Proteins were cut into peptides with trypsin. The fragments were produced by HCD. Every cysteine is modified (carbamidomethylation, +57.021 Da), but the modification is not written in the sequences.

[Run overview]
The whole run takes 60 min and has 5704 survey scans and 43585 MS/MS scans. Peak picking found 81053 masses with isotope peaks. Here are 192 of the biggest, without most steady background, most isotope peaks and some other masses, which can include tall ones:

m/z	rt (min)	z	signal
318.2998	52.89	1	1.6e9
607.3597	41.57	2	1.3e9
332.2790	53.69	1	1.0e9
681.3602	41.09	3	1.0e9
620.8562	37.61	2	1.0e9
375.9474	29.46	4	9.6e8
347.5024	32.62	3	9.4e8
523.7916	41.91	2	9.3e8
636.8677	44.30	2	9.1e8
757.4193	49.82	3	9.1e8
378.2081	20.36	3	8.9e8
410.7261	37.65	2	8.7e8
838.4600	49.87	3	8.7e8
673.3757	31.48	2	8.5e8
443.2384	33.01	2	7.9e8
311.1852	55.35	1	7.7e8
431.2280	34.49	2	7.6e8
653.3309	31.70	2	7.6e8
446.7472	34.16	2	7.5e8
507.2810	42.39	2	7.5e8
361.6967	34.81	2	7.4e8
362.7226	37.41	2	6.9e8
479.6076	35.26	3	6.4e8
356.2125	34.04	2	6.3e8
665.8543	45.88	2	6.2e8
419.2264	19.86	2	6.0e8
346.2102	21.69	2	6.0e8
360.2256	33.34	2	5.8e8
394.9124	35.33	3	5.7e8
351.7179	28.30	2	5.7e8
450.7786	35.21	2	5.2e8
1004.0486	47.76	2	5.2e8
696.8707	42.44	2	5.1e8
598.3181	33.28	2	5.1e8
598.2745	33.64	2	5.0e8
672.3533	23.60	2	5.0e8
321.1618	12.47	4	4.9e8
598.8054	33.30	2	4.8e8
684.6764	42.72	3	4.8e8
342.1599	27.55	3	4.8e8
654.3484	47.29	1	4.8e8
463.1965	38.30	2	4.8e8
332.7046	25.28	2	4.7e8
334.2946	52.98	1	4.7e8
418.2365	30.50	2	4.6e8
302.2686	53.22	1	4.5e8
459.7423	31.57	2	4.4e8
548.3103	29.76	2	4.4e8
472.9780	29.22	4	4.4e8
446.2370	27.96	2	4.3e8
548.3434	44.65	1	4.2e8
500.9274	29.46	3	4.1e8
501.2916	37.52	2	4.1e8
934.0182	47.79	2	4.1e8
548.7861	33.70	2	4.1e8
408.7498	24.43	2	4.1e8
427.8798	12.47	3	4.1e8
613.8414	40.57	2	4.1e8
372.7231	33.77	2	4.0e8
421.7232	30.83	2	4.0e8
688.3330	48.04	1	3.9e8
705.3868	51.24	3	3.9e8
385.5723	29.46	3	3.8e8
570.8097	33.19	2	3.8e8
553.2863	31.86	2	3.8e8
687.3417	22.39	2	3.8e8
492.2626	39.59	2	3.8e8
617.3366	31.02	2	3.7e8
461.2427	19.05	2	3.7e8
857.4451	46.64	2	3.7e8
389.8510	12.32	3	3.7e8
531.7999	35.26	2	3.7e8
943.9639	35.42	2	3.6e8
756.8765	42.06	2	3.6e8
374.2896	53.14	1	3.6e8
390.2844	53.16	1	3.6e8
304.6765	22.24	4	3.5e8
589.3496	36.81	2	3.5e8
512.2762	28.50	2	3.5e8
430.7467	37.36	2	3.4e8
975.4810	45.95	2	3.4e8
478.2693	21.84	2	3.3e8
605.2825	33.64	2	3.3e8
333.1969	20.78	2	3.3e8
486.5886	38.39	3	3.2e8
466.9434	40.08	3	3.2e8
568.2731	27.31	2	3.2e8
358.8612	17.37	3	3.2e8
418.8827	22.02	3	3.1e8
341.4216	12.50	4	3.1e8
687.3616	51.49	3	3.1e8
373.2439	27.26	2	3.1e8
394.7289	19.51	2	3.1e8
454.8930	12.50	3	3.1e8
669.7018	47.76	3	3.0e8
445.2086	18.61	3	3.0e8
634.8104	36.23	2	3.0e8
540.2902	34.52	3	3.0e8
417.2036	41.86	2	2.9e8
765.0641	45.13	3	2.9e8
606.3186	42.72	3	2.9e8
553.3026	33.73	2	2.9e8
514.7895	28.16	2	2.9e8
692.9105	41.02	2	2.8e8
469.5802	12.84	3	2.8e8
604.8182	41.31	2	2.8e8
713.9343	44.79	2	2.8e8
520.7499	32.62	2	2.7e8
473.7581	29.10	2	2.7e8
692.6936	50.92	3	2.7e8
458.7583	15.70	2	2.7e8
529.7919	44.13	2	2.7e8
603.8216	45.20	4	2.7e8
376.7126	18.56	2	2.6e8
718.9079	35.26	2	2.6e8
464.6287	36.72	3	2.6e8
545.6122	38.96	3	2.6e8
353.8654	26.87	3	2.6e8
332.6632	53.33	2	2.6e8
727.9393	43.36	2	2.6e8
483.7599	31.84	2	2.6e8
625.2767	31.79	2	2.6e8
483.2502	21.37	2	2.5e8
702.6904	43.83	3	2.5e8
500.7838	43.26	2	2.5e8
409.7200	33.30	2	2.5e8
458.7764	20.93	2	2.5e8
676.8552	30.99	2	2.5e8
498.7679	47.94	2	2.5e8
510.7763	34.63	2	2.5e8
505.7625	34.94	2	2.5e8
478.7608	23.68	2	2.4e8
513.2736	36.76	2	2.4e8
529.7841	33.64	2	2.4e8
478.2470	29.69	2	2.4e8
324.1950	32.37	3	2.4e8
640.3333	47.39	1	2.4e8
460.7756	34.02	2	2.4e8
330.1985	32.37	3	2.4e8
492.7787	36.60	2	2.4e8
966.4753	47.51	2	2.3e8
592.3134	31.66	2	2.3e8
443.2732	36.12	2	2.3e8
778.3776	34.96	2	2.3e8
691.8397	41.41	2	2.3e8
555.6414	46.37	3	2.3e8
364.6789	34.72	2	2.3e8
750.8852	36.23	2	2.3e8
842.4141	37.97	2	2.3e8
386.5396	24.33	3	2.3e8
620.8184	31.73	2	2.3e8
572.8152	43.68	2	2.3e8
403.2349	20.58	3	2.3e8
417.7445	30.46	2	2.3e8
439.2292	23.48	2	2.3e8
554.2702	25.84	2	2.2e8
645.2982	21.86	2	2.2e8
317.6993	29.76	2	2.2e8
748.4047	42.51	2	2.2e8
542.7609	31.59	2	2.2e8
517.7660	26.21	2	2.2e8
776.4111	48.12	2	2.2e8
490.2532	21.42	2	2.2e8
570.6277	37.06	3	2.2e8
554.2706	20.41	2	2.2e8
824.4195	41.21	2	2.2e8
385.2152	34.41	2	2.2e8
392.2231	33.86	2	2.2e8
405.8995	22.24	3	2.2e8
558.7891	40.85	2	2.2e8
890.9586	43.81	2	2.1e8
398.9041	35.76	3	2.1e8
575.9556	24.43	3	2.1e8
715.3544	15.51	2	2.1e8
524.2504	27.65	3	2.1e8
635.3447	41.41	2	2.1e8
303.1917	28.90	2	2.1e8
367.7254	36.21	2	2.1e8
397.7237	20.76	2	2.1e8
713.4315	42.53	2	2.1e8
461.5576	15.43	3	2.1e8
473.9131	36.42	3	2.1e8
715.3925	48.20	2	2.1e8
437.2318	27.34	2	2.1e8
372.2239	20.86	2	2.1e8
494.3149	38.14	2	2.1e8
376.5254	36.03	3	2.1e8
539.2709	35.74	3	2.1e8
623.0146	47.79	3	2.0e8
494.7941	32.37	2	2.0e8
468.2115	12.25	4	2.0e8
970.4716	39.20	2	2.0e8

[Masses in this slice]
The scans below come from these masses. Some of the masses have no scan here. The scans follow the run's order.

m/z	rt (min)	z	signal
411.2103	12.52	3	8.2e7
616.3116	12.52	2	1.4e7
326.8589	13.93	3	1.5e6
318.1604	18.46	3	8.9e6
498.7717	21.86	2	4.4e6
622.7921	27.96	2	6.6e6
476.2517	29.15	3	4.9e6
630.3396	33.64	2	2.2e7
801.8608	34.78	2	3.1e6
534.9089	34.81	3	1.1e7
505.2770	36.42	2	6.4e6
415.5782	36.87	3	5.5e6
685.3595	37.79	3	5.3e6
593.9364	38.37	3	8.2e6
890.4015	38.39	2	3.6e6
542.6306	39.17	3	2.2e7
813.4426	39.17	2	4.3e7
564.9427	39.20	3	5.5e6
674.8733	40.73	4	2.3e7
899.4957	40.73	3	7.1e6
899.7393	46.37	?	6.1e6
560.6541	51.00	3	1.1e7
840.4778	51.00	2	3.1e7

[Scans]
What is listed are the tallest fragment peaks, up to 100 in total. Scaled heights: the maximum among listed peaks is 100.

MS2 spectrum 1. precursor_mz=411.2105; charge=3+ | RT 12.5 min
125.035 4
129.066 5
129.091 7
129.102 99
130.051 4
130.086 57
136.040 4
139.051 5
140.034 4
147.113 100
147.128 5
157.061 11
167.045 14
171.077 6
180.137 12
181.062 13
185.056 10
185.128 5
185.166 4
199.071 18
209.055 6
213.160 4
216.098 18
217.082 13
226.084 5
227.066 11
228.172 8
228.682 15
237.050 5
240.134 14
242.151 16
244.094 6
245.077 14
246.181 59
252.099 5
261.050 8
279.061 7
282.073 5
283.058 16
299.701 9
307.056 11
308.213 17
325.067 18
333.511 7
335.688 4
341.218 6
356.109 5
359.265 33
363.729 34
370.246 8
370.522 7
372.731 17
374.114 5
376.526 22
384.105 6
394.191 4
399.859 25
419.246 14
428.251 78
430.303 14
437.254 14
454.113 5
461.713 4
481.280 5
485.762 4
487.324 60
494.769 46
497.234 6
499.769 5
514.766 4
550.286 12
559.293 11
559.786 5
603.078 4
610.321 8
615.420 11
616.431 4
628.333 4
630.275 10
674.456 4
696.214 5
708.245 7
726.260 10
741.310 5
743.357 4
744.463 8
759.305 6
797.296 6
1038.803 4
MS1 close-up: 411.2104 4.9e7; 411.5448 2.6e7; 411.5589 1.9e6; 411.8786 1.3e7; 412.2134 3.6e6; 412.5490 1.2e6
Sequence: NEDEEKGAIVK (99%)
Fragment matches: 129.066 = GA internal, 129.102 = y1-H2O, 130.086 = y1-NH3, 147.113 = y1, 180.137 = y3 2+, 185.128 = AI internal, 185.166 = IV-CO internal, 213.160 = IV internal, 216.098 = a2, 217.082 = ED-CO internal, 226.084 = b2-H2O, 227.066 = b2-NH3, 228.172 = y2-H2O, 242.151 = GAI internal, 244.094 = b2, 245.077 = ED internal, 246.181 = y2, 299.701 = y6-NH3 2+, 308.213 = y6 2+, 341.218 = GAIV internal, 359.265 = y3, 363.729 = y7-H2O 2+, 370.246 = KGAI internal, 372.731 = y7 2+, 428.251 = y8-H2O 2+, 430.303 = y4, 437.254 = y8 2+, 485.762 = y9-H2O 2+, 487.324 = y5, 494.769 = y9 2+, 550.286 = y10-H2O 2+, 559.293 = y10 2+, 615.420 = y6, 744.463 = y7

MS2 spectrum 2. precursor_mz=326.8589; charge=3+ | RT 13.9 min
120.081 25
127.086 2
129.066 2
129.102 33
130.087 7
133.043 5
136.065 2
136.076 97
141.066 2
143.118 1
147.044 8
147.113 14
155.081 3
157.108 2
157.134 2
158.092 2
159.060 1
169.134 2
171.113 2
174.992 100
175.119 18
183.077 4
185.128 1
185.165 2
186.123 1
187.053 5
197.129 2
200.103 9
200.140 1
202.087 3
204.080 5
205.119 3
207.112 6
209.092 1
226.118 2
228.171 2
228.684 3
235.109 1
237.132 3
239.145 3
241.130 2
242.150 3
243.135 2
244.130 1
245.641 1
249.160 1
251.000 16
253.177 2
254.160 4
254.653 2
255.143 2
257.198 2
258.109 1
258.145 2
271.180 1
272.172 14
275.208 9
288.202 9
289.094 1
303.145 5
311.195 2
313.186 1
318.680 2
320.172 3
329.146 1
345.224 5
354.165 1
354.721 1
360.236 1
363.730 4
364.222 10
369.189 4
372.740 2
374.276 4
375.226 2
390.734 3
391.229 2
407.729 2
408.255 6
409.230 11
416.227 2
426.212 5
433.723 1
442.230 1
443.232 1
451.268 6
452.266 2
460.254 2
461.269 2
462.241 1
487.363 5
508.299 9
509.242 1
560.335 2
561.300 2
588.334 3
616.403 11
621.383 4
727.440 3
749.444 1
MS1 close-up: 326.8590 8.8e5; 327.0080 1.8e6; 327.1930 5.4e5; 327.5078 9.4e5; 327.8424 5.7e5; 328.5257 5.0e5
Sequence: YAQELVKK (99%)
Fragment matches: 129.102 = y1-H2O, 130.087 = y1-NH3, 136.076 = imm Y, 147.113 = y1, 207.112 = a2, 235.109 = b2, 257.198 = y2-H2O, 275.208 = y2, 329.146 = AQE internal, 363.730 = y6-H2O 2+, 364.222 = y6-NH3 2+, 372.740 = y6 2+, 374.276 = y3, 407.729 = b7-H2O 2+, 408.255 = y7 2+, 442.230 = AQEL internal, 487.363 = y4, 616.403 = y5, 727.440 = y6-NH3

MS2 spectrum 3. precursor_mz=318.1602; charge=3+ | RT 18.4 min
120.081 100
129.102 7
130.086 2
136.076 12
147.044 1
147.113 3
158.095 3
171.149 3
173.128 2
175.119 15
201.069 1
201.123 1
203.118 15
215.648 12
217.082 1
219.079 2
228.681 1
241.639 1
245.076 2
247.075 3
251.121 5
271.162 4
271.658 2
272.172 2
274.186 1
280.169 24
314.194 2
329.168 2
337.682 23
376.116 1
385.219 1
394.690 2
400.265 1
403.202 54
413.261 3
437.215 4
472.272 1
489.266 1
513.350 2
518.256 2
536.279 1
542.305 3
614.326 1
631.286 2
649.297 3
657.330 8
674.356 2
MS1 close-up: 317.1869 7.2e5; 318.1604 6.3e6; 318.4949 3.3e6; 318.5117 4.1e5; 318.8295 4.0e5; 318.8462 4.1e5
Sequence: FMDEVRR (99%)
Fragment matches: 120.081 = imm F, 175.119 = y1, 215.648 = y3 2+, 217.082 = DE-CO internal, 219.079 = MD-CO internal, 245.076 = DE internal, 247.075 = MD internal, 251.121 = a2, 271.162 = y4-H2O 2+, 271.658 = y4-NH3 2+, 280.169 = y4 2+, 314.194 = y2-NH3, 329.168 = y5-NH3 2+, 337.682 = y5 2+, 376.116 = MDE internal, 385.219 = EVR internal, 394.690 = y6-NH3 2+, 403.202 = y6 2+, 413.261 = y3-NH3, 542.305 = y4-NH3, 657.330 = y5-NH3, 674.356 = y5

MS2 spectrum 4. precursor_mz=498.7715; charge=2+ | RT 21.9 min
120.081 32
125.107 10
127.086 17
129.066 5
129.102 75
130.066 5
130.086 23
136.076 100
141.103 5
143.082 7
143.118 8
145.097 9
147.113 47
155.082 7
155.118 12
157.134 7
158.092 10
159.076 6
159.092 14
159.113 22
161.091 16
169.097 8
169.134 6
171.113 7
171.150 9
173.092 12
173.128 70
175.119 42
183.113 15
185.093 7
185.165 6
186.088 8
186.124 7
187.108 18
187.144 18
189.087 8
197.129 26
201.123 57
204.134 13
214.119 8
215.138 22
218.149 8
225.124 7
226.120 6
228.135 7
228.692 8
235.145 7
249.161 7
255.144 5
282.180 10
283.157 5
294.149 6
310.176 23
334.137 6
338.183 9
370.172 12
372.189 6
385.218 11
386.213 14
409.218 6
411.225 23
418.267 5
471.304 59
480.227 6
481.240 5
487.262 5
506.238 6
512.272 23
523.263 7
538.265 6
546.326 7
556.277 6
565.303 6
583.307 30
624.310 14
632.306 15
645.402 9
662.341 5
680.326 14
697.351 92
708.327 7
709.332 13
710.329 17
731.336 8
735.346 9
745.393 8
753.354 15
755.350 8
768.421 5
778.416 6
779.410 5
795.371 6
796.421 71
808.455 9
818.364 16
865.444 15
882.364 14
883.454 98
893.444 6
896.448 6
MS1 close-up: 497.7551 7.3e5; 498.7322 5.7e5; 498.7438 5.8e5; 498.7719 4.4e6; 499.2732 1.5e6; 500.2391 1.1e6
Sequence: LSVNATTYK (99%)
Fragment matches: 129.102 = y1-H2O, 130.086 = y1-NH3, 136.076 = imm Y, 145.097 = AT-CO internal, 147.113 = y1, 155.082 = AT-H2O internal, 158.092 = NA-CO internal, 159.113 = SV-CO internal, 169.097 = SV-H2O internal, 173.092 = AT internal, 173.128 = a2, 183.113 = b2-H2O, 186.088 = NA internal, 186.124 = VN-CO internal, 187.108 = SV internal, 201.123 = b2, 214.119 = VN internal, 282.180 = b3-H2O, 310.176 = y2, 372.189 = SVNA internal, 411.225 = y3, 512.272 = y4, 565.303 = y5-H2O, 583.307 = y5, 680.326 = y6-NH3, 697.351 = y6, 778.416 = y7-H2O, 796.421 = y7, 865.444 = y8-H2O, 883.454 = y8

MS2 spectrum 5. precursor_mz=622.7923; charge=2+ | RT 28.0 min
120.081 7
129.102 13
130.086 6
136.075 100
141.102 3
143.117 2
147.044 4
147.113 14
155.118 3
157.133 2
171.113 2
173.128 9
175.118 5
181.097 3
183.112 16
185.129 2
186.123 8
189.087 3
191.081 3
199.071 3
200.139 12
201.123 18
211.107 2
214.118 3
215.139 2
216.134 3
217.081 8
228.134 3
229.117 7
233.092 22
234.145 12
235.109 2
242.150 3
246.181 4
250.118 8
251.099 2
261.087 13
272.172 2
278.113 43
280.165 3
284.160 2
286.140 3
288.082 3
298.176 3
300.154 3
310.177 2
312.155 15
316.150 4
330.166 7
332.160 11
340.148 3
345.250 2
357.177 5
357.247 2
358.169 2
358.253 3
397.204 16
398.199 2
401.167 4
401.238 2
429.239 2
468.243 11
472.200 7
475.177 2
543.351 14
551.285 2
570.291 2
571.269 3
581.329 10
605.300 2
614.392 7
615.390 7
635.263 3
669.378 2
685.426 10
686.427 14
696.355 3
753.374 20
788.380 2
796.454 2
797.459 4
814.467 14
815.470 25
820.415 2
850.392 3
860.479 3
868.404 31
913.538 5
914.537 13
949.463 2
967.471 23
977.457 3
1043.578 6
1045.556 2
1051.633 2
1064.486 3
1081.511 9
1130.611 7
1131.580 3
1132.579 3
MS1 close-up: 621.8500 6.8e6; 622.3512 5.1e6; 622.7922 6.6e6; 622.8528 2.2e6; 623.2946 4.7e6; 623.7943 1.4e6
Sequence: YNVDGDLAYSK (99%)
Fragment matches: 129.102 = y1-H2O, 130.086 = y1-NH3, 136.075 = imm Y, 147.113 = y1, 157.133 = LA-CO internal, 185.129 = LA internal, 186.123 = NV-CO internal, 201.123 = DL-CO internal, 214.118 = NV internal, 216.134 = y2-H2O, 229.117 = DL internal, 234.145 = y2, 235.109 = AY internal, 250.118 = a2, 261.087 = b2-NH3, 278.113 = b2, 286.140 = GDL internal, 288.082 = DGD internal, 300.154 = DLA internal, 357.177 = GDLA internal, 397.204 = y3, 401.167 = DGDL internal, 468.243 = y4, 475.177 = b4-NH3, 581.329 = y5, 696.355 = y6, 753.374 = y7, 850.392 = y8-H2O, 868.404 = y8, 949.463 = y9-H2O, 967.471 = y9, 1064.486 = y10-NH3, 1081.511 = y10

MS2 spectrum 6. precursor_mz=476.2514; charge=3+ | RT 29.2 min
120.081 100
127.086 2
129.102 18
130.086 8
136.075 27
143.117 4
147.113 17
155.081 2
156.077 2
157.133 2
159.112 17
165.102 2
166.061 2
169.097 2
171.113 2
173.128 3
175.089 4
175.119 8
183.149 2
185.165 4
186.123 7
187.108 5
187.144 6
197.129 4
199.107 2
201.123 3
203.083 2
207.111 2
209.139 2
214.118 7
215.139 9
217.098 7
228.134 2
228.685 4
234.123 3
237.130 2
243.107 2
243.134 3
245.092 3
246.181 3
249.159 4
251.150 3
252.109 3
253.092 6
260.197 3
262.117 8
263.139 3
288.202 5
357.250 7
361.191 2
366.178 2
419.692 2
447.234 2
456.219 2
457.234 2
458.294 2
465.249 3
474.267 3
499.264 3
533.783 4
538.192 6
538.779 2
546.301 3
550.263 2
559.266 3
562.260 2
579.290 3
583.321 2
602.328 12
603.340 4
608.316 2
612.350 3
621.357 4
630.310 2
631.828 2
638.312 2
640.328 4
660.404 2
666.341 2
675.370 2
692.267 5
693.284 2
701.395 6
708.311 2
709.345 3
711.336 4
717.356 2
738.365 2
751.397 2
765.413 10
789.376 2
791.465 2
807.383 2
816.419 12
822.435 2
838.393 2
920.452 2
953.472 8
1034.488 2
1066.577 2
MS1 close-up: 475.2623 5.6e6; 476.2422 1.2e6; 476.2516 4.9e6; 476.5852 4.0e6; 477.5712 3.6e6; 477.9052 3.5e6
Sequence: FNVIHDVGANNVK (99%)
Fragment matches: 120.081 = imm F, 129.102 = y1-H2O, 130.086 = y1-NH3, 147.113 = y1, 228.134 = VGA internal, 234.123 = a2, 243.107 = GAN internal, 245.092 = b2-NH3, 246.181 = y2, 262.117 = b2, 361.191 = b3, 366.178 = IHD internal, 457.234 = y4-NH3, 465.249 = VIHD internal, 474.267 = b4, 533.783 = y10 2+, 583.321 = y11 2+, 602.328 = y6, 631.828 = b12-H2O 2+, 701.395 = y7, 816.419 = y8, 953.472 = b9, 1066.577 = y10

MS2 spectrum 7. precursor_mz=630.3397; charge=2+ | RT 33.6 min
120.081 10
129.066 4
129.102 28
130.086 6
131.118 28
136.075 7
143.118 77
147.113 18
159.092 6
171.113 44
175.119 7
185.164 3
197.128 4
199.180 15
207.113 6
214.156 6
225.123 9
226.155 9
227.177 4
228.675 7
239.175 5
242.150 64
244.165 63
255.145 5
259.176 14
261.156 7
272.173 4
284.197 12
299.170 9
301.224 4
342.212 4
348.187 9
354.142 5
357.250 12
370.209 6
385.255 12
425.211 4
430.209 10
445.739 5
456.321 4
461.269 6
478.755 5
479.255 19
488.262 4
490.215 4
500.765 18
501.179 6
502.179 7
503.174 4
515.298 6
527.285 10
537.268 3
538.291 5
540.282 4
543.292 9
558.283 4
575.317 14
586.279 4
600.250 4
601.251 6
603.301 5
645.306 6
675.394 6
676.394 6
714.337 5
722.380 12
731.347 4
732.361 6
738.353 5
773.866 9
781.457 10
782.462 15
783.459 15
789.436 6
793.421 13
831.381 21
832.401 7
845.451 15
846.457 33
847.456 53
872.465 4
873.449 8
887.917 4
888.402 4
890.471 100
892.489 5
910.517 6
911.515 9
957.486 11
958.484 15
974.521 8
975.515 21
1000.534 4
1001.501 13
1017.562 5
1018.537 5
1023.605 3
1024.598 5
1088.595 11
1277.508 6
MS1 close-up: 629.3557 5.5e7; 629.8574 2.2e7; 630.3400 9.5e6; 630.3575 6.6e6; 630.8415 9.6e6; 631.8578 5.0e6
Sequence: AGIQPAFNLSNK (99%)
Fragment matches: 120.081 = imm F, 129.066 = b2, 129.102 = y1-H2O, 130.086 = y1-NH3, 147.113 = y1, 214.156 = a3, 242.150 = b3, 261.156 = y2, 299.170 = GIQ internal, 342.212 = a4, 348.187 = y3, 370.209 = b4, 430.209 = PAFN internal, 445.739 = y8 2+, 461.269 = y4, 500.765 = y9-H2O 2+, 538.291 = b6, 543.292 = PAFNL internal, 558.283 = y5-NH3, 575.317 = y5, 722.380 = y6, 793.421 = y7, 872.465 = y8-H2O, 873.449 = y8-NH3, 890.471 = y8, 1000.534 = y9-H2O, 1001.501 = y9-NH3, 1018.537 = y9

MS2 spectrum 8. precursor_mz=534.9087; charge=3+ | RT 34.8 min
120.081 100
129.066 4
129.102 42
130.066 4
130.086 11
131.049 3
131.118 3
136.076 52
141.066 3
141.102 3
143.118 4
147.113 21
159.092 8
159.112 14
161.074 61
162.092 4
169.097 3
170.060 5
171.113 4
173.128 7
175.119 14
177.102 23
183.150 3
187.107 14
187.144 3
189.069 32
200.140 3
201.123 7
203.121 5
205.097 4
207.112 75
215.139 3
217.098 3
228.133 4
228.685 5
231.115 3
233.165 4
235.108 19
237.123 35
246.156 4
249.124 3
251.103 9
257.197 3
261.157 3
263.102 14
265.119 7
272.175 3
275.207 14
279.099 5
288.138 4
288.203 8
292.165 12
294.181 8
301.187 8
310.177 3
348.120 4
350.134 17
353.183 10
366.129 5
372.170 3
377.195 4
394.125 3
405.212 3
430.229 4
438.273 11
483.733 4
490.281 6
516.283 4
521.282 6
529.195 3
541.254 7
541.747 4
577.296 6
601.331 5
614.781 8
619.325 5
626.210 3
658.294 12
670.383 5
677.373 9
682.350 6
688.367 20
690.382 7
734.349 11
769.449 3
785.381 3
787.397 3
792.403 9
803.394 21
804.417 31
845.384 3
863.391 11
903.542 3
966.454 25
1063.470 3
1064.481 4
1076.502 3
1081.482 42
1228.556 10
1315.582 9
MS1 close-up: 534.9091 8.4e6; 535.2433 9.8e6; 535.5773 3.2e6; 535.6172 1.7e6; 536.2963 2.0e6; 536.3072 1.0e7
Sequence: GMVSFDYDSYYKK (99%)
Fragment matches: 120.081 = imm F, 129.102 = y1-H2O, 130.086 = y1-NH3, 136.076 = imm Y, 147.113 = y1, 159.112 = VS-CO internal, 161.074 = a2, 169.097 = VS-H2O internal, 187.107 = VS internal, 189.069 = b2, 203.121 = MV-CO internal, 207.112 = SF-CO internal, 217.098 = SF-H2O internal, 231.115 = MV internal, 235.108 = SF internal, 251.103 = SY internal, 257.197 = y2-H2O, 263.102 = FD internal, 275.207 = y2, 279.099 = DY internal, 288.138 = b3, 292.165 = YK internal, 348.120 = YDS-H2O internal, 350.134 = SFD internal, 366.129 = YDS internal, 394.125 = DYD internal, 438.273 = y3, 483.733 = y7 2+, 529.195 = YDSY internal, 601.331 = y4, 614.781 = y9 2+, 658.294 = y10 2+, 688.367 = y5, 785.381 = y6-H2O, 803.394 = y6, 966.454 = y7, 1063.470 = y8-H2O, 1064.481 = y8-H2O isotope, 1081.482 = y8, 1228.556 = y9, 1315.582 = y10

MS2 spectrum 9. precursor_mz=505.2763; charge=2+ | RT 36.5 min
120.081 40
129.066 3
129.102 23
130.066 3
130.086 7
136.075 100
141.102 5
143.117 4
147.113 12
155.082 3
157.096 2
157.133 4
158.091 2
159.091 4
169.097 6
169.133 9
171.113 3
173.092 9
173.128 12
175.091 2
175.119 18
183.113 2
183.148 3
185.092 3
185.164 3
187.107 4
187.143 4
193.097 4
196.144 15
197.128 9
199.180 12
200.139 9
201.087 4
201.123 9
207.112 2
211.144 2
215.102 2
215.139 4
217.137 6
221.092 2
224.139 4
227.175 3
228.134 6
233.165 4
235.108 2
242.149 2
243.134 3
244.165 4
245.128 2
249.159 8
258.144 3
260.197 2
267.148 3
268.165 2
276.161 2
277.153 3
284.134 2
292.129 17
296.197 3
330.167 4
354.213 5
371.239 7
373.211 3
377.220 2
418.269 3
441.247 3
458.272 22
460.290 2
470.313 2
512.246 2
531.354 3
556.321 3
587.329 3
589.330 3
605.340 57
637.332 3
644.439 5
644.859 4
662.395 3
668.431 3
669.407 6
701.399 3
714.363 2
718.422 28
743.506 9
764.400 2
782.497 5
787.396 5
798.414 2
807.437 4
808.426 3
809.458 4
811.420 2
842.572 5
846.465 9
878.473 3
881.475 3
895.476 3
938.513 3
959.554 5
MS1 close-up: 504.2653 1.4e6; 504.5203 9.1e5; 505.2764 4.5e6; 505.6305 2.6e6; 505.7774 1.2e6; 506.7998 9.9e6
Sequence: AGYLFSPVR (98%)
Fragment matches: 120.081 = imm F, 129.066 = b2, 136.075 = imm Y, 157.096 = SP-CO internal, 158.091 = y1-NH3, 169.133 = PV-CO internal, 175.119 = y1, 185.092 = SP internal, 193.097 = GY-CO internal, 197.128 = PV internal, 207.112 = FS-CO internal, 221.092 = GY internal, 235.108 = FS internal, 249.159 = YL-CO internal, 277.153 = YL internal, 292.129 = b3, 354.213 = y3-NH3, 371.239 = y3, 441.247 = y7 2+, 458.272 = y4, 587.329 = y5-H2O, 605.340 = y5, 701.399 = y6-NH3, 718.422 = y6, 938.513 = y8

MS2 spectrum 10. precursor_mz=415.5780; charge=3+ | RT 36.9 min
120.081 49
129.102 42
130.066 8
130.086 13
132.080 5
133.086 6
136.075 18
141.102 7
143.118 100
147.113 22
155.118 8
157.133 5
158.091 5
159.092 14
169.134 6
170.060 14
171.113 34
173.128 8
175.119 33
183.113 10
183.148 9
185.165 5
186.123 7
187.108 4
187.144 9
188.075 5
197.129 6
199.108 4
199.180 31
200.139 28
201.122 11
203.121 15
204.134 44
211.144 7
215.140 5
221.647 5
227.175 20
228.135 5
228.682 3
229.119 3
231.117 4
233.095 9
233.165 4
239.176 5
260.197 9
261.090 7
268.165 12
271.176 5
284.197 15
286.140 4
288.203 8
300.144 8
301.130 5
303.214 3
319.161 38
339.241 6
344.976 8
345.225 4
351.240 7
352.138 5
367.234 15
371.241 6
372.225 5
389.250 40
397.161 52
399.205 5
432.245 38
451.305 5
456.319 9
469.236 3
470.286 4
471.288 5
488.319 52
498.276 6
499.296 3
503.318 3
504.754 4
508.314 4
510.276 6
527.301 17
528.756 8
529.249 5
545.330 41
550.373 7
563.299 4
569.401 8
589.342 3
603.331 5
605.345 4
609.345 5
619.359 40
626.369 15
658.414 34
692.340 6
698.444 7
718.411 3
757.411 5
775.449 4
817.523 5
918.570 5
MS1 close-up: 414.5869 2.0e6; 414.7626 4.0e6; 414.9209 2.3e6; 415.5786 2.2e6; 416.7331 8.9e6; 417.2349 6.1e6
Sequence: KMPIGVMVTLR (99%)
Fragment matches: 158.091 = y1-NH3, 175.119 = y1, 186.123 = y3-H2O 2+, 268.165 = PIG internal, 271.176 = y2-NH3, 288.203 = y2, 367.234 = PIGV internal, 371.241 = y3-H2O, 372.225 = y3-NH3, 389.250 = y3, 399.205 = MPIG internal, 471.288 = y4-NH3, 488.319 = y4, 498.276 = PIGVM internal, 510.276 = b5-NH3, 527.301 = b5, 609.345 = b6-NH3, 619.359 = y5, 626.369 = b6, 757.411 = b7, 775.449 = y7

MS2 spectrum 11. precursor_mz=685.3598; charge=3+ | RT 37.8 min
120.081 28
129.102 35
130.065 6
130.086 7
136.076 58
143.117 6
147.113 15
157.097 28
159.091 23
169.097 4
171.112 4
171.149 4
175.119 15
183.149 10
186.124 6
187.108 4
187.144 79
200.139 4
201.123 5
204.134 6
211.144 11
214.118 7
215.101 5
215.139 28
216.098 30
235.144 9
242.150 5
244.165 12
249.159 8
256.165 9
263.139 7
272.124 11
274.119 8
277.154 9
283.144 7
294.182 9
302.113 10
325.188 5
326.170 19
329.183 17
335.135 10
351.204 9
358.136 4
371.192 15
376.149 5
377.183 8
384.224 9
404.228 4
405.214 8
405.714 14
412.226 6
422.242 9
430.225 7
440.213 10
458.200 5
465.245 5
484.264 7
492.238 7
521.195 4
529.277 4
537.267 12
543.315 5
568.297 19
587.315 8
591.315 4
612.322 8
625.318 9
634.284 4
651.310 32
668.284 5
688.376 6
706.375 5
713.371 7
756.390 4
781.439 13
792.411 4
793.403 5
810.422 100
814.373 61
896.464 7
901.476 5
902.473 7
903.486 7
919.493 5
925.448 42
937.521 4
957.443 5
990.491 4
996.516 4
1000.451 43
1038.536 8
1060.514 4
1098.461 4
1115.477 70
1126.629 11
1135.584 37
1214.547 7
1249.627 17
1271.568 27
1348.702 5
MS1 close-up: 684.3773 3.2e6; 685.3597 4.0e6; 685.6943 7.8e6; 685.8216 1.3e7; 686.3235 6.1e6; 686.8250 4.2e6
Sequence: TLSQIYVNPLDPTQTAHR (99%)
Fragment matches: 136.076 = imm Y, 175.119 = y1, 187.144 = a2, 215.139 = b2, 325.188 = NPL internal, 326.170 = PLD internal, 329.183 = LSQ internal, 377.183 = YVN internal, 405.214 = QIY internal, 405.714 = y7 2+, 430.225 = b4, 440.213 = NPLD internal, 484.264 = y4, 543.315 = b5, 568.297 = y10 2+, 612.322 = y5, 625.318 = y11 2+, 706.375 = b6, 713.371 = y6, 756.390 = y13 2+, 792.411 = y7-H2O, 793.403 = y7-NH3, 810.422 = y7, 901.476 = b8-H2O, 919.493 = b8, 925.448 = y8, 1038.536 = y9, 1135.584 = y10, 1249.627 = y11, 1348.702 = y12

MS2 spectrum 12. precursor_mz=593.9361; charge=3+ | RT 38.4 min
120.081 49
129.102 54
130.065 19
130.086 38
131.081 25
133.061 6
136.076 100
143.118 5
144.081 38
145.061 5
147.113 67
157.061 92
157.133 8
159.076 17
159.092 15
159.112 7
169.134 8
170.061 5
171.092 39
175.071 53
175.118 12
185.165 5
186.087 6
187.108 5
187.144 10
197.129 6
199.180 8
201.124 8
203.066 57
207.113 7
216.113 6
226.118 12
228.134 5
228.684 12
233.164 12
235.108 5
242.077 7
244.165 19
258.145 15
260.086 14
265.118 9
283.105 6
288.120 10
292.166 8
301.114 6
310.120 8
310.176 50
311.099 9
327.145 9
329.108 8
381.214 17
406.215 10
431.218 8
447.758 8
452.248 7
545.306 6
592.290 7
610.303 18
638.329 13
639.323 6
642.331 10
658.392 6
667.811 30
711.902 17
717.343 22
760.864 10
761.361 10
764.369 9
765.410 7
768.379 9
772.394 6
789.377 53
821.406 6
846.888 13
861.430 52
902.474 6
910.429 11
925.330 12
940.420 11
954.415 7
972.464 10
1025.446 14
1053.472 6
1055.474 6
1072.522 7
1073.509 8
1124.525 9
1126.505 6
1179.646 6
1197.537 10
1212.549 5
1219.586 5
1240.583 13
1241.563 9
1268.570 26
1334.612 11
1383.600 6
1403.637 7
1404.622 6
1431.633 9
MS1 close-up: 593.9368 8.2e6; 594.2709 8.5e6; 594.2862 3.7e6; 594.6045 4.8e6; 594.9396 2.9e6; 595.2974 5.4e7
Sequence: SDGSVDFYRDWAAYK (99%)
Fragment matches: 120.081 = imm F, 129.102 = y1-H2O, 130.086 = y1-NH3, 136.076 = imm Y, 145.061 = GS internal, 147.113 = y1, 159.092 = imm W, 159.112 = SV-CO internal, 175.071 = a2, 187.108 = SV internal, 203.066 = b2, 207.113 = AY-CO internal, 235.108 = AY internal, 242.077 = b3-H2O, 260.086 = b3, 292.166 = y2-H2O, 310.176 = y2, 329.108 = b4-H2O, 381.214 = y3, 452.248 = y4, 610.303 = y9 2+, 638.329 = y5, 667.811 = y10 2+, 717.343 = y11 2+, 760.864 = y12 2+, 761.361 = y12 2+ isotope, 789.377 = y13 2+, 846.888 = y14 2+, 1072.522 = y8, 1219.586 = y9, 1334.612 = y10

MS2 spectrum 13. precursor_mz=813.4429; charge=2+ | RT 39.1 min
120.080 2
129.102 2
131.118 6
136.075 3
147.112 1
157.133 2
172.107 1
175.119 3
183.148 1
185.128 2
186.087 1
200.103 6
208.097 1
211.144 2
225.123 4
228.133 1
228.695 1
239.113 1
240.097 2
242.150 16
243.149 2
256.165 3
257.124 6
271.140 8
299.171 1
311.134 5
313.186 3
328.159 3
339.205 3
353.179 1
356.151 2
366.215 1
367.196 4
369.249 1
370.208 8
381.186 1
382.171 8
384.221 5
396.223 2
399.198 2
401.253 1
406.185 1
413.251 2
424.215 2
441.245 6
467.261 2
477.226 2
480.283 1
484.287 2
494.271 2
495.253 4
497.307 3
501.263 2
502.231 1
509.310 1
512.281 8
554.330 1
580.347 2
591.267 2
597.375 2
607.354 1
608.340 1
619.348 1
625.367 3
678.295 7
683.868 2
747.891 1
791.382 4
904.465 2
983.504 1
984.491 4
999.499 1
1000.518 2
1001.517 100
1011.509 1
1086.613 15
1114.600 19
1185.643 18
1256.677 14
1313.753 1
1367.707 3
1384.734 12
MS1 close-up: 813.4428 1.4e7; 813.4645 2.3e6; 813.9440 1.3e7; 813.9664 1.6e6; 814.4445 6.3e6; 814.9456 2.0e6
Sequence: LQQAALPLLSNAACR (99%)
Fragment matches: 157.133 = AL-CO internal, 172.107 = QA-CO internal, 175.119 = y1, 183.148 = LP-CO internal, 185.128 = AL internal, 186.087 = NA internal, 200.103 = QA internal, 211.144 = LP internal, 225.123 = b2-NH3, 242.150 = b2, 256.165 = AAL internal, 257.124 = QQ internal, 271.140 = QAA internal, 328.159 = QQA internal, 353.179 = b3-NH3, 370.208 = b3, 384.221 = QAAL internal, 399.198 = QQAA internal, 406.185 = y3, 413.251 = a4, 424.215 = b4-NH3, 441.245 = b4, 477.226 = y4, 484.287 = a5, 494.271 = b5-H2O, 495.253 = b5-NH3, 501.263 = y9 2+, 512.281 = b5, 591.267 = y5, 597.375 = a6, 607.354 = b6-H2O, 608.340 = b6-NH3, 625.367 = b6, 678.295 = y6, 683.868 = y13-H2O 2+, 747.891 = y14-H2O 2+, 791.382 = y7, 904.465 = y8, 983.504 = y9-H2O, 984.491 = y9-NH3, 1001.517 = y9, 1114.600 = y10, 1185.643 = y11, 1256.677 = y12, 1367.707 = y13-NH3, 1384.734 = y13

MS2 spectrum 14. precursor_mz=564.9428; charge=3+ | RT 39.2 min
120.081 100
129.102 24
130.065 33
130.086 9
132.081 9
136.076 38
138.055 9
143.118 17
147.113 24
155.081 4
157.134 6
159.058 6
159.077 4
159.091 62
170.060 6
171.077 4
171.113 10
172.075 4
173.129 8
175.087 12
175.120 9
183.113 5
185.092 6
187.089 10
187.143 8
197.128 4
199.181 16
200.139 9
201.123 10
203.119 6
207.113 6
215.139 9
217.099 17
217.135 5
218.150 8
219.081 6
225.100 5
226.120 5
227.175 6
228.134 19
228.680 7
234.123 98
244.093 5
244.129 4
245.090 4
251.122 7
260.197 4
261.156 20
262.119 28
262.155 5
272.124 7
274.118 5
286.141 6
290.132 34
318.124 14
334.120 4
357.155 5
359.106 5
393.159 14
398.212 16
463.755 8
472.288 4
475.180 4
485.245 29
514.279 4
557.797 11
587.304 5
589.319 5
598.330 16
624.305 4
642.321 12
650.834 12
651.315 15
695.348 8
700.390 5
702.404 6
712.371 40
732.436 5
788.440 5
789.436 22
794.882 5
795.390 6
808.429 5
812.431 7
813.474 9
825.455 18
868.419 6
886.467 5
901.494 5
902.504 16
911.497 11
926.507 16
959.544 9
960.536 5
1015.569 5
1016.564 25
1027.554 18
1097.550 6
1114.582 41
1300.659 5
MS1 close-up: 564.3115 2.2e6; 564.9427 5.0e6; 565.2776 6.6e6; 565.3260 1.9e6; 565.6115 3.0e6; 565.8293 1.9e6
Sequence: NFMWSTTLNLSHNK (99%)
Fragment matches: 120.081 = imm F, 129.102 = y1-H2O, 130.086 = y1-NH3, 147.113 = y1, 159.091 = imm W, 173.129 = LS-CO internal, 183.113 = LS-H2O internal, 187.143 = TL-CO internal, 197.128 = TL-H2O internal, 200.139 = LN-CO internal, 201.123 = LS internal, 215.139 = TL internal, 225.100 = SH internal, 228.134 = LN internal, 234.123 = a2, 244.129 = y2-NH3, 245.090 = b2-NH3, 261.156 = y2, 262.119 = b2, 272.124 = STT-H2O internal, 274.118 = WS internal, 290.132 = STT internal, 318.124 = MW internal, 393.159 = b3, 398.212 = y3, 463.755 = y8 2+, 485.245 = y4, 514.279 = y9 2+, 557.797 = y10 2+, 598.330 = y5, 642.321 = y11-NH3 2+, 650.834 = y11 2+, 695.348 = y6-NH3, 712.371 = y6, 808.429 = y7-NH3, 825.455 = y7, 926.507 = y8, 1027.554 = y9, 1097.550 = y10-NH3, 1114.582 = y10, 1300.659 = y11

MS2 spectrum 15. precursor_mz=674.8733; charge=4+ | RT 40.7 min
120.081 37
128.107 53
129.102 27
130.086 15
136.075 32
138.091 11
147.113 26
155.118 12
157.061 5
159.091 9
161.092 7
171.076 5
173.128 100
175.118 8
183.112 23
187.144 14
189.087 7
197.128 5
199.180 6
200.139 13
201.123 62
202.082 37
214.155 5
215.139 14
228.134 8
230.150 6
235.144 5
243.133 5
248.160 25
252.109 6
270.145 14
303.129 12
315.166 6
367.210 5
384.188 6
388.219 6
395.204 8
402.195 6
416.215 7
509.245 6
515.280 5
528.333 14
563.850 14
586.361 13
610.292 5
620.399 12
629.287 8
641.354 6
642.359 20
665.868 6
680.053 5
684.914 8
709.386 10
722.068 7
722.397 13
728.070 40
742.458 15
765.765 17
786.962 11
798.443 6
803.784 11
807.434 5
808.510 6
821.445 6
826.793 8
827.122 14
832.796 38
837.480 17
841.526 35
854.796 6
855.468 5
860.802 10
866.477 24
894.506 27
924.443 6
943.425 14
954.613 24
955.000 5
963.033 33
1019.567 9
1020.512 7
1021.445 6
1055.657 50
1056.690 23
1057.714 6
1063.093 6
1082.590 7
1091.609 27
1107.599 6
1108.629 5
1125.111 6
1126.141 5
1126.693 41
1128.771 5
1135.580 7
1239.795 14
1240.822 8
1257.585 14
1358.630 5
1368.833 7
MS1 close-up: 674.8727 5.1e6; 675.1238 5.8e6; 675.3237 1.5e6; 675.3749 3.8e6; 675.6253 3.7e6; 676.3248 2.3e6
Sequence: VTSNIGSLHNTGFELATIVRPIQTK (99%)
Fragment matches: 120.081 = imm F, 129.102 = y1-H2O, 130.086 = y1-NH3, 147.113 = y1, 161.092 = TS-CO internal, 171.076 = TS-H2O internal, 173.128 = a2, 183.112 = b2-H2O, 187.144 = TI-CO internal, 189.087 = TS internal, 197.128 = TI-H2O internal, 200.139 = NI-CO internal, 201.123 = b2, 202.082 = SN internal, 215.139 = TI internal, 228.134 = NI internal, 230.150 = y2-H2O, 243.133 = EL internal, 248.160 = y2, 252.109 = HN internal, 270.145 = b3-H2O, 303.129 = TSN internal, 315.166 = SNI internal, 384.188 = b4-H2O, 395.204 = GSLH internal, 402.195 = b4, 416.215 = TSNI internal, 515.280 = b5, 528.333 = y9 2+, 563.850 = y10 2+, 586.361 = y5, 620.399 = y11 2+, 642.359 = y17 3+, 680.053 = y18 3+, 684.914 = y12 2+, 728.070 = y20 3+, 742.458 = y6, 765.765 = y21 3+, 786.962 = y14 2+, 803.784 = y22 3+, 832.796 = y23 3+, 837.480 = y15 2+, 841.526 = y7, 866.477 = y24 3+, 894.506 = y16 2+, 954.613 = y8, 963.033 = y17 2+, 1019.567 = y18 2+, 1055.657 = y9, 1063.093 = y19 2+, 1082.590 = y20-H2O 2+, 1091.609 = y20 2+, 1126.693 = y10, 1239.795 = y11, 1368.833 = y12

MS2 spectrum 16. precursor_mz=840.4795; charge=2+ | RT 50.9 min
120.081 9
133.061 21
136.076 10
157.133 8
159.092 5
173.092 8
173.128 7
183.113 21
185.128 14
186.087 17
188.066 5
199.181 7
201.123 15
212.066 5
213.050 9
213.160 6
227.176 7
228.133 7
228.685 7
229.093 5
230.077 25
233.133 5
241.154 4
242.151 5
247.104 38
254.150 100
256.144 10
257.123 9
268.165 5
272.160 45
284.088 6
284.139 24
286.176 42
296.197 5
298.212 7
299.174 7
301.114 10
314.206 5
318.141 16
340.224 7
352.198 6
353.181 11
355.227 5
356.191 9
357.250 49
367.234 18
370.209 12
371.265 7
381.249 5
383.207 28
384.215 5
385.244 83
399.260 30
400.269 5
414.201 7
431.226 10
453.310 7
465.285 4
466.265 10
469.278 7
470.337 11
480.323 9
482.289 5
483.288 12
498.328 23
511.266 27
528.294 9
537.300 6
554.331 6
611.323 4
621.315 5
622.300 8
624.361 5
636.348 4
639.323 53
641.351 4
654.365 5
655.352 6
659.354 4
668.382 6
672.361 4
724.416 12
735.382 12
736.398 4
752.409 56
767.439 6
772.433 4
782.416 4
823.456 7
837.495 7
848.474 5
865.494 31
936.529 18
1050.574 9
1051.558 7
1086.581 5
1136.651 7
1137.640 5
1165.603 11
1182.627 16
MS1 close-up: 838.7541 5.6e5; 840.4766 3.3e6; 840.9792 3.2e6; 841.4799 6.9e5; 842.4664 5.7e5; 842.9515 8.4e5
Sequence: VTALIPWVQQILANN (99%)
Fragment matches: 133.061 = y1, 159.092 = imm W, 173.128 = a2, 183.113 = b2-H2O, 201.123 = b2, 229.093 = y2-H2O, 230.077 = y2-NH3, 247.104 = y2, 254.150 = b3-H2O, 268.165 = TAL-H2O internal, 272.160 = b3, 286.176 = TAL internal, 298.212 = ALI internal, 299.174 = LAN internal, 301.114 = y3-NH3, 318.141 = y3, 356.191 = VQQ internal, 357.250 = a4, 367.234 = b4-H2O, 370.209 = QQI internal, 383.207 = PWV internal, 385.244 = b4, 399.260 = TALI internal, 414.201 = y4-NH3, 431.226 = y4, 469.278 = VQQI internal, 470.337 = a5, 480.323 = b5-H2O, 498.328 = b5, 511.266 = PWVQ internal, 639.323 = PWVQQ internal, 672.361 = y6, 752.409 = PWVQQI internal, 1136.651 = b10, 1165.603 = y10-NH3, 1182.627 = y10

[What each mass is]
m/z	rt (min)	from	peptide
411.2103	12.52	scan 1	NEDEEKGAIVK
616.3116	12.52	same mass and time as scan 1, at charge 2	NEDEEKGAIVK
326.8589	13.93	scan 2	YAQELVKK
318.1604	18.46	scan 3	FMDEVRR
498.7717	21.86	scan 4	LSVNATTYK
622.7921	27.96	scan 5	YNVDGDLAYSK
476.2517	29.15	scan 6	FNVIHDVGANNVK
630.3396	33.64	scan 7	AGIQPAFNLSNK
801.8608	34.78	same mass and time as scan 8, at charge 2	GMVSFDYDSYYKK
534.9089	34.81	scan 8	GMVSFDYDSYYKK
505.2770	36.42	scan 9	AGYLFSPVR
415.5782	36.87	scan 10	KMPIGVMVTLR
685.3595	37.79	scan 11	TLSQIYVNPLDPTQTAHR
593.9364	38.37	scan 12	SDGSVDFYRDWAAYK
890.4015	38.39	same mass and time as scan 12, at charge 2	SDGSVDFYRDWAAYK
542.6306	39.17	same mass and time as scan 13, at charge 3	LQQAALPLLSNAACR
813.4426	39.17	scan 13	LQQAALPLLSNAACR
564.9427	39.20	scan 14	NFMWSTTLNLSHNK
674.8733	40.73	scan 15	VTSNIGSLHNTGFELATIVRPIQTK
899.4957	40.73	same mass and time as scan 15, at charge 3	VTSNIGSLHNTGFELATIVRPIQTK
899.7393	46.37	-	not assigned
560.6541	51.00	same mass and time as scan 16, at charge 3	VTALIPWVQQILANN
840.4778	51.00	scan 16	VTALIPWVQQILANN